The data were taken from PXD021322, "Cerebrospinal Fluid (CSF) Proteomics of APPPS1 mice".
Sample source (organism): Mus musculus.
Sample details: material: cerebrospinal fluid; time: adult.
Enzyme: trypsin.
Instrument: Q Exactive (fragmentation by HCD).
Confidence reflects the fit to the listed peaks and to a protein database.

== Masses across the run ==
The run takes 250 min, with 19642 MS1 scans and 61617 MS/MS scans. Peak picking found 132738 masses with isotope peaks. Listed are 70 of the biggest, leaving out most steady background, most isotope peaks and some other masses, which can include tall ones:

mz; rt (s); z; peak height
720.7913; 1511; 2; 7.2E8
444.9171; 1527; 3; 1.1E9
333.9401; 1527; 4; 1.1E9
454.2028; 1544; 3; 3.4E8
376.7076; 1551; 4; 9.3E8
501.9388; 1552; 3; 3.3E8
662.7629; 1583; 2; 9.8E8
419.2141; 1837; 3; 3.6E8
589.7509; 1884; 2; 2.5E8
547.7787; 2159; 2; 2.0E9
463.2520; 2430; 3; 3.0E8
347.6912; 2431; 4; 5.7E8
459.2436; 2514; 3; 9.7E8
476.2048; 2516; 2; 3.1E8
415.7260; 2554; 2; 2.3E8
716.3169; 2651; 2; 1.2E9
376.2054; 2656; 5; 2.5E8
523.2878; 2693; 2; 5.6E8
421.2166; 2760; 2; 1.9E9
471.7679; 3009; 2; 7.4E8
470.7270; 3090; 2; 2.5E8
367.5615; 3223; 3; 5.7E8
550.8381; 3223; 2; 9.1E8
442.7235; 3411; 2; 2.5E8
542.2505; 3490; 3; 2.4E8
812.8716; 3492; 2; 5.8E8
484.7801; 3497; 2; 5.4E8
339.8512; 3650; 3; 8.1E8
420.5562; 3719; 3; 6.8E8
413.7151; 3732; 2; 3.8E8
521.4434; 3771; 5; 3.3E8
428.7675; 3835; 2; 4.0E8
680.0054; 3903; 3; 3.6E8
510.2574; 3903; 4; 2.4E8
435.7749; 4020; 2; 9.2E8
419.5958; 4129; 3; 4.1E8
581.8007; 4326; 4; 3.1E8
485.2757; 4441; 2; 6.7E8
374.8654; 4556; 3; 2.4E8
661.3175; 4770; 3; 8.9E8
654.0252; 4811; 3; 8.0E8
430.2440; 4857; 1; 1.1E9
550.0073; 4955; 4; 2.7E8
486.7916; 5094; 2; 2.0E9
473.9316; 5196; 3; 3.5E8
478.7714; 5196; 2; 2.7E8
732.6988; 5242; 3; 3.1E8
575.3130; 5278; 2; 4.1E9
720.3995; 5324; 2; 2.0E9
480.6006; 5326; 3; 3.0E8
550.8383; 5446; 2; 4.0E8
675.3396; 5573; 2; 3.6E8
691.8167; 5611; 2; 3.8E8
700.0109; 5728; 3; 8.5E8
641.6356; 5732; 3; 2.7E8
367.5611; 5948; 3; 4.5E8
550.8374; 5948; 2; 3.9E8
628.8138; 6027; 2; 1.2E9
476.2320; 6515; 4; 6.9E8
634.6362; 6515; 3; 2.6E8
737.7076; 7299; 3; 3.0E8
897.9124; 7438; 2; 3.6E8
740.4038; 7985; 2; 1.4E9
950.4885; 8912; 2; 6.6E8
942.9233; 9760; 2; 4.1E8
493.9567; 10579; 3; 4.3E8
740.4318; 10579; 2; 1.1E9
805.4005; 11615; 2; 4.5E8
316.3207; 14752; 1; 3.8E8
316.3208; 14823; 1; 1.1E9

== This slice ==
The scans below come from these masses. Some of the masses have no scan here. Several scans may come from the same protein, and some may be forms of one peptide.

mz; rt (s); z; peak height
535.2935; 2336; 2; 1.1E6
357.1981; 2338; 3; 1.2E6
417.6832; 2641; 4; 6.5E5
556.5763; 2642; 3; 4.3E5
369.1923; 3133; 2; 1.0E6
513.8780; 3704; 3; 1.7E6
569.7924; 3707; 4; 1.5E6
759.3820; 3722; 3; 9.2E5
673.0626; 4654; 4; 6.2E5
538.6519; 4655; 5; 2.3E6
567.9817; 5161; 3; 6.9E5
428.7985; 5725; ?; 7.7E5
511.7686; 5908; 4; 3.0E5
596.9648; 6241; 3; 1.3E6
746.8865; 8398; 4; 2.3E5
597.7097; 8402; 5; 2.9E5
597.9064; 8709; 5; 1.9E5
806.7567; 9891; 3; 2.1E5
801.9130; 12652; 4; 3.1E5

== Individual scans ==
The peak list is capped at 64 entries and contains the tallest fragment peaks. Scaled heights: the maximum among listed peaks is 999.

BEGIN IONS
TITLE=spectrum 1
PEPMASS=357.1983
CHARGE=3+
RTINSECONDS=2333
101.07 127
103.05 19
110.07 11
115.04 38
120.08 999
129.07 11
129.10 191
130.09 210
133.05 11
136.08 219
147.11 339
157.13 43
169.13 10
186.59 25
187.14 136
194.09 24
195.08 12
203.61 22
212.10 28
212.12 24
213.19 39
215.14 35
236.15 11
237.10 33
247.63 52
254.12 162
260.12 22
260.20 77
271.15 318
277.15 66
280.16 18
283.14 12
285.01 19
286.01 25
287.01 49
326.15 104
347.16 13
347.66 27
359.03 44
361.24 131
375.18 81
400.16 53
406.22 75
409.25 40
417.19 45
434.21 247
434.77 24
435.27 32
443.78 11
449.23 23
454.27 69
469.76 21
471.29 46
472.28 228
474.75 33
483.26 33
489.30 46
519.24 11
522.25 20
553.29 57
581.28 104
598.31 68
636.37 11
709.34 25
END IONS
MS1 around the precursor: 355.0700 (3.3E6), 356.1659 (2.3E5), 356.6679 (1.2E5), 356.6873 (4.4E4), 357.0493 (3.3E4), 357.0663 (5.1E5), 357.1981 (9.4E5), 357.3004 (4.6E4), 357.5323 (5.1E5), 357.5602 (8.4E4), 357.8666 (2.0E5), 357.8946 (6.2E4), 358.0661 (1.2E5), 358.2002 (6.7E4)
Peptide: NRYFQTIK
Confidence: 0.99
From: Complement C3 (C3, P01027)
What each peak is: immonium F (120.08), y1 (147.11), b2 (271.15), b3 (434.21), y4-17 (472.28), immonium Y (136.08), y1-17 (130.09), y1-18 (129.10), b2-17 (254.12), internal TI-28 (187.14), y3 (361.24), immonium Q (101.07), b4 (581.28), y2 (260.20), a3 (406.22), a4 (553.29), y4 (489.30), y4-18 (471.29), b3-17 (417.19), internal TI (215.14), b5 (709.34), y7-17^2 (469.76), y5 (636.37), y4-18^2 (236.15)

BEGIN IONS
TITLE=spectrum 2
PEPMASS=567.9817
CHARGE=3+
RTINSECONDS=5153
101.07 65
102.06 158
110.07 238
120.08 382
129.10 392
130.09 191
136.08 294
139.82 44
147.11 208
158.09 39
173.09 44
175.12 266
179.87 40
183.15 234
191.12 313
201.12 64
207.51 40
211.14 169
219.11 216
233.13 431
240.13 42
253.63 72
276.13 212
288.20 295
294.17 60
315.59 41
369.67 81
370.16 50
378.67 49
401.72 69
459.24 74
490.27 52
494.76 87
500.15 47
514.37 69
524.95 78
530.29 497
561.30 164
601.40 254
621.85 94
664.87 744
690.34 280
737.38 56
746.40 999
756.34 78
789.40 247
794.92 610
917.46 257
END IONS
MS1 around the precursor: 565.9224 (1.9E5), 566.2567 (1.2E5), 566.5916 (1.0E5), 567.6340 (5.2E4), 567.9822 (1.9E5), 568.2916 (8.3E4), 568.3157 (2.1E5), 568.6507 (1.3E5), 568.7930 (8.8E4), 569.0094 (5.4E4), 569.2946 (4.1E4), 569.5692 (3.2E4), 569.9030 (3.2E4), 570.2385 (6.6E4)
Peptide: LPYSVVRNEQVEIR
Confidence: 0.85
From: Complement C3 (C3, P01027)
What each peak is: y12^2 (746.40), y11^2 (664.87), y13^2 (794.92), y13^3 (530.29), y2 (288.20), immonium Y (136.08), y1 (175.12), a2 (183.15), b2 (211.14), immonium E (102.06), immonium Q (101.07), y1-17 (158.09)

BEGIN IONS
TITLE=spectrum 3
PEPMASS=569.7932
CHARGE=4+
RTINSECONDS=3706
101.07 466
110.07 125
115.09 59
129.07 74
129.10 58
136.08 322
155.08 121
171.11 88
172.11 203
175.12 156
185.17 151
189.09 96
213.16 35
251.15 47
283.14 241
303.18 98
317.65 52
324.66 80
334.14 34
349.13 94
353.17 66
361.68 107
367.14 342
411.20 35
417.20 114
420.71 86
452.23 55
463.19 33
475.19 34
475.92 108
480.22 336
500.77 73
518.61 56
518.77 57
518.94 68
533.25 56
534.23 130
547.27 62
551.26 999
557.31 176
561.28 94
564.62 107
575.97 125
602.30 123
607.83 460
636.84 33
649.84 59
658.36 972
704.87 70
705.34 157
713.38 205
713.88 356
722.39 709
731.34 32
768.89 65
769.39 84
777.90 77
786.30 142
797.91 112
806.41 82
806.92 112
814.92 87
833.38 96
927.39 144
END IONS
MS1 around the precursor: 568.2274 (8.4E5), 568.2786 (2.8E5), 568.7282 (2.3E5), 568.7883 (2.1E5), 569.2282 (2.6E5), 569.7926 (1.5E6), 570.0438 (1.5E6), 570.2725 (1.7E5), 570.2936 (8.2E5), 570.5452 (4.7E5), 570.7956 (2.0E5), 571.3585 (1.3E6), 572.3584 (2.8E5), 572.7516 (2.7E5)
Peptide: DNHLAPGQQTTLRIEGNQGAR
Confidence: 0.99
From: Complement C3 (C3, P01027)
What each peak is: b5 (551.26), y12^2 (658.36), y13^2 (722.39), immonium Q (101.07), y11^2 (607.83), y13-17^2 (713.88), b3 (367.14), b4 (480.22), internal PGQ (283.14), y13-18^2 (713.38), y10^2 (557.31), y1 (175.12), b5-17 (534.23), y16^3 (575.97), immonium H (110.07), y6 (602.30), internal PG (155.08), b8^2 (417.20), y15-17^2 isotope (806.92), y3 (303.18), b8 (833.38), b3-18 (349.13), y15^2 (814.92), y15-17^2 (806.41), b6^2 (324.66), y14-17^2 (777.90), internal GA (129.07), y9^2 (500.77), b7^2 (353.17), y12-17^2 (649.84), b5-18 (533.25), a4 (452.23), internal HL (251.15), internal PGQQ (411.20), b4-17 (463.19), y7 (731.34)

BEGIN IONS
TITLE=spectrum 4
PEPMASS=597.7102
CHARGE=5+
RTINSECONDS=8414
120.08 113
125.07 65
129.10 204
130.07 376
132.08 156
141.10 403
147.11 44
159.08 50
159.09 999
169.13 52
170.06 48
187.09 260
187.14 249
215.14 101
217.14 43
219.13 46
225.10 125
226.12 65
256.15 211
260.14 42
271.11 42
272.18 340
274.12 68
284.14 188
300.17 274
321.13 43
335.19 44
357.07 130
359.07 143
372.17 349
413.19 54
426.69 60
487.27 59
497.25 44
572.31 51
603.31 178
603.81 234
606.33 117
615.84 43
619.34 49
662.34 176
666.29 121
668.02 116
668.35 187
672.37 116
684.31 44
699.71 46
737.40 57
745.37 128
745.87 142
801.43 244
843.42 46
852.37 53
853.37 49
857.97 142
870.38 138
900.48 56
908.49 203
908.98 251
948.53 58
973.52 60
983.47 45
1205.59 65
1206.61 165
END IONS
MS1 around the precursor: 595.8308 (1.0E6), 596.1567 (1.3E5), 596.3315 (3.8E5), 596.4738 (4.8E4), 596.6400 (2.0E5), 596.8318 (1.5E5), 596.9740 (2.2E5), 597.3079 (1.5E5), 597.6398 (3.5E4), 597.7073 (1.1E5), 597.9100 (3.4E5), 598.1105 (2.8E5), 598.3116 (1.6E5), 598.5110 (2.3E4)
Peptide: SHFPQSWLWTIEELKEPEKNGISTK
Confidence: 0.99
From: Complement C3 (C3, P01027)
What each peak is: y3-18^2 (159.09), b3 (372.17), y14^2 (801.43), y1-18 (129.10), y16^2 (908.49), y17^3 isotope (668.35), y15^2 (857.97), b7 (870.38), b2 (225.10), b6-18 (666.29), y17^3 (668.02), y12^2 (672.37), immonium F (120.08), y9 (973.52), b7-18^2 (426.69), y9^2 (487.27), b7-18 (852.37), y15^3 (572.31), b7-17 (853.37), y6 (619.34), b8 (983.47), y1 (147.11), b6 (684.31), y3 (335.19), y11^2 (615.84)

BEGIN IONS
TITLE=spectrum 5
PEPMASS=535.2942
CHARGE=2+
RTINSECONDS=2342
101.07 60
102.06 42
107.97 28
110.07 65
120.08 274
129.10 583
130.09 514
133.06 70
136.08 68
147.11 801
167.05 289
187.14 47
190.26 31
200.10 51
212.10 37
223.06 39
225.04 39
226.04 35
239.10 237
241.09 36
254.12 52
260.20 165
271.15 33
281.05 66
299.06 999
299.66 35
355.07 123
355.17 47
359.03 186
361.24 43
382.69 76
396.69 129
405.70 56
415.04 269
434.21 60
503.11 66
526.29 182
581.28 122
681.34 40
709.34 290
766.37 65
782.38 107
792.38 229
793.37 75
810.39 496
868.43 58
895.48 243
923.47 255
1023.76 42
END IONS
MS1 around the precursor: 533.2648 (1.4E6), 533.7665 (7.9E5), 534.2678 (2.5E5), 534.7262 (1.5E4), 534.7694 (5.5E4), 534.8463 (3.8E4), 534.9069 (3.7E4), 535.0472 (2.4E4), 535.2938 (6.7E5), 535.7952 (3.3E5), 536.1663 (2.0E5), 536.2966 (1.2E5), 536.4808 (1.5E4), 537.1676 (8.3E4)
Same neutral mass as scan 1, at another charge and at about the same time. The peaks in common include that scan's b2, b3, b4, b5, y1, y2 and y3.
Peptide: NRYFQTIK
Confidence: 0.99
From: Complement C3 (C3, P01027)
What each peak is: y1 (147.11), y1-18 (129.10), y1-17 (130.09), b6 (810.39), b5 (709.34), immonium F (120.08), b7 (923.47), a7 (895.48), b6-18 (792.38), precursor-18^2 (526.29), y2 (260.20), b6-18^2 (396.69), b4 (581.28), b6-17 (793.37), immonium Y (136.08), b3 (434.21), immonium Q (101.07), b6^2 (405.70), b2-17 (254.12), b5^2 (355.17), y3 (361.24), a5 (681.34), b2 (271.15)

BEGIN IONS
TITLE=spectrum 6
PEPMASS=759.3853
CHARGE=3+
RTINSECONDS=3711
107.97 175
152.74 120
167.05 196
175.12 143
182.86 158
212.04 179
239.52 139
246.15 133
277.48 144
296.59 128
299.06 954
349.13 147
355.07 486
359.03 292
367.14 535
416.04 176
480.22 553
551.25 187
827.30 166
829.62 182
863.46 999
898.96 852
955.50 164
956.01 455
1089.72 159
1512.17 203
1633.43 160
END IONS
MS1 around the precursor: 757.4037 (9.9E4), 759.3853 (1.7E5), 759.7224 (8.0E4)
Same neutral mass as scan 3, in a different charge state and at about the same time. Recurring here: scan 3's b3, b4, b5 and y1.
Peptide: DNHLAPGQQTTLRIEGNQGAR
Confidence: 0.90
From: Complement C3 (C3, P01027)
What each peak is: y16^2 (863.46), y17^2 (898.96), b4 (480.22), b3 (367.14), b5 (551.25), y18^2 (955.50), b3-18 (349.13), y1 (175.12), y2 (246.15)

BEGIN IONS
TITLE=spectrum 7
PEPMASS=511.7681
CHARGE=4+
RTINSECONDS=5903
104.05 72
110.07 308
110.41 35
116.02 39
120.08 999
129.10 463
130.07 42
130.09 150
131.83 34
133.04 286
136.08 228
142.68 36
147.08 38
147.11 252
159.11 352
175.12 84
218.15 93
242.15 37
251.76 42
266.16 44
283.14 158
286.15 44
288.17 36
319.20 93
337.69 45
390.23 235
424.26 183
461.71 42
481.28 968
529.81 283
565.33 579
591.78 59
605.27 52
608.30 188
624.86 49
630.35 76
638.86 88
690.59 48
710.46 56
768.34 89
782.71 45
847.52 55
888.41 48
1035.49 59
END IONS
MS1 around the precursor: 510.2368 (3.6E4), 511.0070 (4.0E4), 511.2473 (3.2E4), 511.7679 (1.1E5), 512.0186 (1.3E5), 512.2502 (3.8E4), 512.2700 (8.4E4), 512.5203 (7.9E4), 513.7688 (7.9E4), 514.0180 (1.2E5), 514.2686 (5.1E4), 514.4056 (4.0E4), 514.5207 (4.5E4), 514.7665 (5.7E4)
Peptide: VRVELLHNPAFC(cam)SMATAK
Confidence: 0.99
From: Complement C3 (C3, P01027)
What each peak is: b2-17^2 (120.08), b8^2 (481.28), b10^2 (565.33), y1-18 (129.10), immonium H (110.07), immonium C(cam) (133.04), b9^2 (529.81), y1 (147.11), y4 (390.23), y6 (608.30), b7^2 (424.26), y1-17 (130.09), y3 (319.20), y2 (218.15), y7 (768.34), b11^2 (638.86), b11-17^2 (630.35), immonium M (104.05), b6 (710.46)

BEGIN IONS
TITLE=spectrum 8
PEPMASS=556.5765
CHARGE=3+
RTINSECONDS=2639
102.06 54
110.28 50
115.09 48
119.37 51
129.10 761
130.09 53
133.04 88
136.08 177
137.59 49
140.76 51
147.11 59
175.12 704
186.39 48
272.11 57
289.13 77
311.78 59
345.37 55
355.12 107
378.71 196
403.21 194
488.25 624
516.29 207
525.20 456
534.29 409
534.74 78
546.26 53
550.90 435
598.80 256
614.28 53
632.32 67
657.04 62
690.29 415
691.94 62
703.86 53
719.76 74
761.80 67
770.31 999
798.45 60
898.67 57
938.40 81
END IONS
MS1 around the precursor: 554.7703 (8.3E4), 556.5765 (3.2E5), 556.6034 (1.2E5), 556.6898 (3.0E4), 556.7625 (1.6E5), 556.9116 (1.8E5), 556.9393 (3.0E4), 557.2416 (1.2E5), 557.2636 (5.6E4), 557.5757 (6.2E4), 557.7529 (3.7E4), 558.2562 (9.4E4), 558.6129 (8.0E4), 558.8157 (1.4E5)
Peptide: KC(cam)C(cam)EDGMRDIPMR
Confidence: 0.99
From: Complement C3 (C3, P01027)
What each peak is: y12^2 (770.31), y1 (175.12), y8^2 (488.25), precursor-17^3 (550.90), y11^2 (690.29), y4 (516.29), y3 (403.21), immonium C(cam) (133.04), b2 (289.13), y12-17^2 (761.80), b2-17 (272.11), immonium E (102.06)

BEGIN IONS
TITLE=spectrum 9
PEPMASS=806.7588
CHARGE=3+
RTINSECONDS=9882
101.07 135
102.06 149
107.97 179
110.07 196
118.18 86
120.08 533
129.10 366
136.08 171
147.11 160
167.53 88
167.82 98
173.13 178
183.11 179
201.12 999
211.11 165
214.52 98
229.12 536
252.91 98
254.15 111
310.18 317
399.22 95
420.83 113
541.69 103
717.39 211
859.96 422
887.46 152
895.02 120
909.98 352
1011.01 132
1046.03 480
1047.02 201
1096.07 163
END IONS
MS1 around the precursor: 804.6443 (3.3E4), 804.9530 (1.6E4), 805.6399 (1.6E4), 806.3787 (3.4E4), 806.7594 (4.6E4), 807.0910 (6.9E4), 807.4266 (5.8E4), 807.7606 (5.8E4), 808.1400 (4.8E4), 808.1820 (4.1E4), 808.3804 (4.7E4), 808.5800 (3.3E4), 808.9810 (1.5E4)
Peptide: EVVADSVWVDVKDSC(cam)IGTLVVK
Confidence: 0.90
From: Complement C3 (C3, P01027)
What each peak is: a2 (201.12), b2 (229.12), y19^2 (1046.03), y15^2 (859.96), y1-18 (129.10), b3-18 (310.18), y13^2 (717.39), y3^2 (173.13), b2-18 (211.11), y1 (147.11), a1 (102.06), b4 (399.22)

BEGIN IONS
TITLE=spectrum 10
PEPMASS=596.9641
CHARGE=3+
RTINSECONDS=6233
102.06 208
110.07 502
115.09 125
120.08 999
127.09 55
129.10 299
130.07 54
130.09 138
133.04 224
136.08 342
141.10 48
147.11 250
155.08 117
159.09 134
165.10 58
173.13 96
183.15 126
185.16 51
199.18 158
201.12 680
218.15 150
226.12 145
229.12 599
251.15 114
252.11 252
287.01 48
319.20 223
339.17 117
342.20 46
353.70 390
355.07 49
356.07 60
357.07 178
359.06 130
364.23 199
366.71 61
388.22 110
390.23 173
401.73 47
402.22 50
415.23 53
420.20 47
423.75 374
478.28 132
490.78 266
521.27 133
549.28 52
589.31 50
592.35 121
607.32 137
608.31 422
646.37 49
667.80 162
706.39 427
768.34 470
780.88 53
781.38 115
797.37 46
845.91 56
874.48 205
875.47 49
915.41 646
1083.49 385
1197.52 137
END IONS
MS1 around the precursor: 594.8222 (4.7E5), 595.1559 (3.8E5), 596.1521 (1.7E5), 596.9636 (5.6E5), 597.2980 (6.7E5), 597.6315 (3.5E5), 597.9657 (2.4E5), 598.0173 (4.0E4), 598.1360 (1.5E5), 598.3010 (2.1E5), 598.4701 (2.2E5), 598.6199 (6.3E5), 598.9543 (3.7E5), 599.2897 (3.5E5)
Against scan 7, this peptide measures about 255.17 Da lighter. Recurring here: that scan's y1, y2, y3, y4, y6 and y7. Moved by the same mass, divided by the ion's charge: scan 7's b8^2 to 353.70 (b6^2 here), b9^2 to 402.22 (b7^2 here).
Peptide: VELLHNPAFC(cam)SMATAK
Confidence: 0.99
From: Complement C3 (C3, P01027)
What each peak is: immonium F (120.08), a2 (201.12), y8 (915.41), b2 (229.12), immonium H (110.07), y7 (768.34), b6 (706.39), y6 (608.31), b6^2 (353.70), y10 (1083.49), y1-18 (129.10), internal HN (252.11), y1 (147.11), immonium C(cam) (133.04), y3 (319.20), immonium E (102.06), b8 (874.48), internal LLH (364.23), y4 (390.23), y12^2 (667.80), y2 (218.15), y1-17 (130.09), y5 (521.27), internal LLHN (478.28), b5 (592.35), internal LH (251.15), y14^2 (780.88), b7^2 (402.22), internal HNPA (420.20), b3 (342.20)

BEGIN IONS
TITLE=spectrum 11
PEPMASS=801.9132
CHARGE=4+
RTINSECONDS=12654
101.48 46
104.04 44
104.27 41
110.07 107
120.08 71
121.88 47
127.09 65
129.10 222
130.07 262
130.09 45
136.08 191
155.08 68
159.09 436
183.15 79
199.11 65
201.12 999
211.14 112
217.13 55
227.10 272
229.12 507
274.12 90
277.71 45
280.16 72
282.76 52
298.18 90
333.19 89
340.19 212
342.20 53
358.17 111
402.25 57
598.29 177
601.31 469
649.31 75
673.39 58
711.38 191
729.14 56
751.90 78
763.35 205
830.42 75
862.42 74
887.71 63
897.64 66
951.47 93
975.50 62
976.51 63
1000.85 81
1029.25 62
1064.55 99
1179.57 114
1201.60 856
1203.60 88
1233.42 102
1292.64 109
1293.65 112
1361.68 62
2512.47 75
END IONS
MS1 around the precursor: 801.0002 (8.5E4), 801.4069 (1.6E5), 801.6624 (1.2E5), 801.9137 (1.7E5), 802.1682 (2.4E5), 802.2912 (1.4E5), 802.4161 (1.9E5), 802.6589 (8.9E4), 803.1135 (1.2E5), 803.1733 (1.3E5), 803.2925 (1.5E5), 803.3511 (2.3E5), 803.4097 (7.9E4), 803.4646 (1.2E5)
Peptide: DILSSNNQHGILPLSWNIPELVNMGQWK isolated at M+1
Confidence: 0.85
Next best: DILSSNNQHGILPLSWN(deam)IPELVNMGQWK, probability 0.05
From: Complement C3 (C3, P01027)
What each peak is, assuming the first: a2 (201.12), y10 (1201.60), b2 (229.12), y10^2 (601.31), immonium W (159.09), internal PE (227.10), y1-18 (129.10), internal IPE (340.19), y6 (763.35), internal PLSWNI (711.38), internal PLSWN (598.29), b11 (1179.57), internal LP (211.14), b12 isotope (1293.65), b12 (1292.64), immonium H (110.07), internal SW (274.12), internal PLS (298.18), y2 (333.19), internal LP-28 (183.15), b14^2 (751.90), y5 (649.31), y7 (862.42), internal PLS-18 (280.16), internal PE-28 (199.11), y8 isotope (976.51), y8 (975.50), b3 (342.20), y1-17 (130.09)

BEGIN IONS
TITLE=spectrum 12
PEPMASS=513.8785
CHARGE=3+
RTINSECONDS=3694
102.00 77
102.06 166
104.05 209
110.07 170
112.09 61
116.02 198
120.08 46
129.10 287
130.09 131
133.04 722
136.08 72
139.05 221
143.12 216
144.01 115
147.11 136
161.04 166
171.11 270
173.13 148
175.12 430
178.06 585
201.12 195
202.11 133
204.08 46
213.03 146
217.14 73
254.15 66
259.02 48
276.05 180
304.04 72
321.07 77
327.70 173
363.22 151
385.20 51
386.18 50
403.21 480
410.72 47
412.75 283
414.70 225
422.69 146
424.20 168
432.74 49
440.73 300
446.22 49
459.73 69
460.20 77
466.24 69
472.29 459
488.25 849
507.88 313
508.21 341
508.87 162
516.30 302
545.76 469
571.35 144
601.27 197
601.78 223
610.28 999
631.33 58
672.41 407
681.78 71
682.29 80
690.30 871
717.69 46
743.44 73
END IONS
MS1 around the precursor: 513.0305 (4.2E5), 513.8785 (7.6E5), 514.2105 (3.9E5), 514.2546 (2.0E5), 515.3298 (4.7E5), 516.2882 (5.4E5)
Compared with scan 8, this peptide measures about 128.09 Da lighter. Recurring here: that scan's y1, y3, y4, y8^2 and y11^2.
Peptide: C(cam)C(cam)EDGMRDIPMR
Confidence: 0.99
From: Complement C3 (C3, P01027)
What each peak is: y10^2 (610.28), y11^2 (690.30), y8^2 (488.25), a1 (133.04), y3 (403.21), y9^2 (545.76), y1 (175.12), precursor-18^3 isotope (508.21), precursor-18^3 (507.88), y4 (516.30), y10-18^2 isotope (601.78), immonium M (104.05), y10-18^2 (601.27), immonium E (102.06), y3^2 (202.11), y11-17^2 isotope (682.29), internal DGMR (460.20), b2 (321.07), y11-17^2 (681.78), immonium R-17 (112.09), y5 (631.33), y3-17 (386.18)

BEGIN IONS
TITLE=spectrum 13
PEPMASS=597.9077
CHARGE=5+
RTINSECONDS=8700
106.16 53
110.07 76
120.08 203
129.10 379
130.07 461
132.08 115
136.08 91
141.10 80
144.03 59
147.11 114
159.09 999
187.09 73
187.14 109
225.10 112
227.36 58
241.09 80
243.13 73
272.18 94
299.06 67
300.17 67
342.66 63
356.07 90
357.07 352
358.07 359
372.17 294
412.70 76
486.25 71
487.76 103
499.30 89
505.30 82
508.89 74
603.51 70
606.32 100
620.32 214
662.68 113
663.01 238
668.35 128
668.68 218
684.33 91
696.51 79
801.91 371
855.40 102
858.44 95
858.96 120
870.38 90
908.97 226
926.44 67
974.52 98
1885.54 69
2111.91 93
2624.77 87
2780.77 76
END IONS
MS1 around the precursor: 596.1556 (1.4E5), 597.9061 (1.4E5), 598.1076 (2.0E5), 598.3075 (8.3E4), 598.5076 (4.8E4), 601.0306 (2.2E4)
Relative to scan 4, the neutral mass is about 0.99 Da heavier. The peaks in common include that scan's b2, b3, b7 and y1. Shifted by that mass, divided by the ion's charge: scan 4's y6 to 620.32, y9 to 974.52, y9^2 to 487.76, y14^2 to 801.91, y16^2 to 908.97.
Peptide: SHFPQSWLWTIEELKEPEKN(deam)GISTK
Confidence: 0.90
From: Complement C3 (C3, P01027)
What each peak is: y3-18^2 (159.09), y1-18 (129.10), y14^2 (801.91), b3 (372.17), y16^2 (908.97), y17^3 isotope (668.68), y6 (620.32), immonium F (120.08), y17^3 (668.35), y1 (147.11), b2 (225.10), y9^2 (487.76), y16^3 (606.32), y9 (974.52), internal WL-28 (272.18), b7 (870.38), y5 (505.30), immonium H (110.07), internal IE (243.13), internal WLW (486.25), internal WL (300.17), b6^2 (342.66)

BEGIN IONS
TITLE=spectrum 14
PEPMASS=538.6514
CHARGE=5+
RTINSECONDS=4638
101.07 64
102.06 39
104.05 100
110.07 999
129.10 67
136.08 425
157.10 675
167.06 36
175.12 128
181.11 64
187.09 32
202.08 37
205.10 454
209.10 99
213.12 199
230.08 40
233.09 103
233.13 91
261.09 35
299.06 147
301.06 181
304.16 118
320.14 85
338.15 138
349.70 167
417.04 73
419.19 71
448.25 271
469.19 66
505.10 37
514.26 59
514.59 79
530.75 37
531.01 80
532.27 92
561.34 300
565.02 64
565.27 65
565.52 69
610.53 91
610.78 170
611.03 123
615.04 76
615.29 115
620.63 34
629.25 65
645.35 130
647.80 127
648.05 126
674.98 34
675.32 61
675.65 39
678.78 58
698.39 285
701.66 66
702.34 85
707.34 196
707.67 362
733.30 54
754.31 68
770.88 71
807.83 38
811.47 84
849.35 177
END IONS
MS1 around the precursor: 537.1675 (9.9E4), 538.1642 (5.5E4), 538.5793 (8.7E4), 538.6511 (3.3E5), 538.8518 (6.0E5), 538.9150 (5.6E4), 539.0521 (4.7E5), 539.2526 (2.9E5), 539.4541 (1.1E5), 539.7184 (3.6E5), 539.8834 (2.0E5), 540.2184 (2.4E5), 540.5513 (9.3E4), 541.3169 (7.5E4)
Peptide: TMEAHPYSTMHNSNNYLHLSVSR
Confidence: 0.99
From: Complement C3 (C3, P01027)
What each peak is: immonium H (110.07), a2 (205.10), immonium Y (136.08), y18^3 isotope (707.67), y5 (561.34), y6 (698.39), y4 (448.25), y18^3 (707.34), b15-18^2 (849.35), y6^2 (349.70), internal EAH (338.15), y1 (175.12), b2 (233.09), immonium M (104.05), internal AH (209.10), y12^2 (702.34), internal EAH-18 (320.14), y7 (811.47), y13^3 isotope (514.59), y13^2 (770.88), internal MEAH (469.19), internal AH-28 (181.11), y17^3 isotope (675.32), y13^3 (514.26), immonium E (102.06), internal NS (202.08), internal ME (261.09), y16^3 (620.63), y17^3 (674.98)

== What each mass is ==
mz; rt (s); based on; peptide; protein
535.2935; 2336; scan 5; NRYFQTIK; C3
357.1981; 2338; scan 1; NRYFQTIK; C3
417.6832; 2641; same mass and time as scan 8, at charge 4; KC(cam)C(cam)EDGMRDIPMR; C3
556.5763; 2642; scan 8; KC(cam)C(cam)EDGMRDIPMR; C3
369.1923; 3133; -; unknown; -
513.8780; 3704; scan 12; C(cam)C(cam)EDGMRDIPMR; C3
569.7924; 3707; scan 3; DNHLAPGQQTTLRIEGNQGAR; C3
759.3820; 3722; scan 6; DNHLAPGQQTTLRIEGNQGAR; C3
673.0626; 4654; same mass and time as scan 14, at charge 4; TMEAHPYSTMHNSNNYLHLSVSR; C3
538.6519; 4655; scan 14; TMEAHPYSTMHNSNNYLHLSVSR; C3
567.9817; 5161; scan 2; LPYSVVRNEQVEIR; C3
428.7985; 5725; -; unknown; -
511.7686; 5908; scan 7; VRVELLHNPAFC(cam)SMATAK; C3
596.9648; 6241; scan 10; VELLHNPAFC(cam)SMATAK; C3
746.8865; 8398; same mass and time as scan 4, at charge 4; SHFPQSWLWTIEELKEPEKNGISTK; C3
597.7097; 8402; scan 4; SHFPQSWLWTIEELKEPEKNGISTK; C3
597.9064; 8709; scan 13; SHFPQSWLWTIEELKEPEKN(deam)GISTK; C3
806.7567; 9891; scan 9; EVVADSVWVDVKDSC(cam)IGTLVVK; C3
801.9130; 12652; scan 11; DILSSNNQHGILPLSWNIPELVNMGQWK isolated at M+1; C3

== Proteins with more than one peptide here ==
- Scans 1, 2, 3, 4, 5, 6, 7, 8, 9, 10, 11, 12, 13 and 14: 11 peptides of Complement C3 (C3, P01027). These scans cover residues 179-206, 440-462, 545-566, 571-591, 692-704, 765-789, 835-848 and 862-887 of its 1663 residues.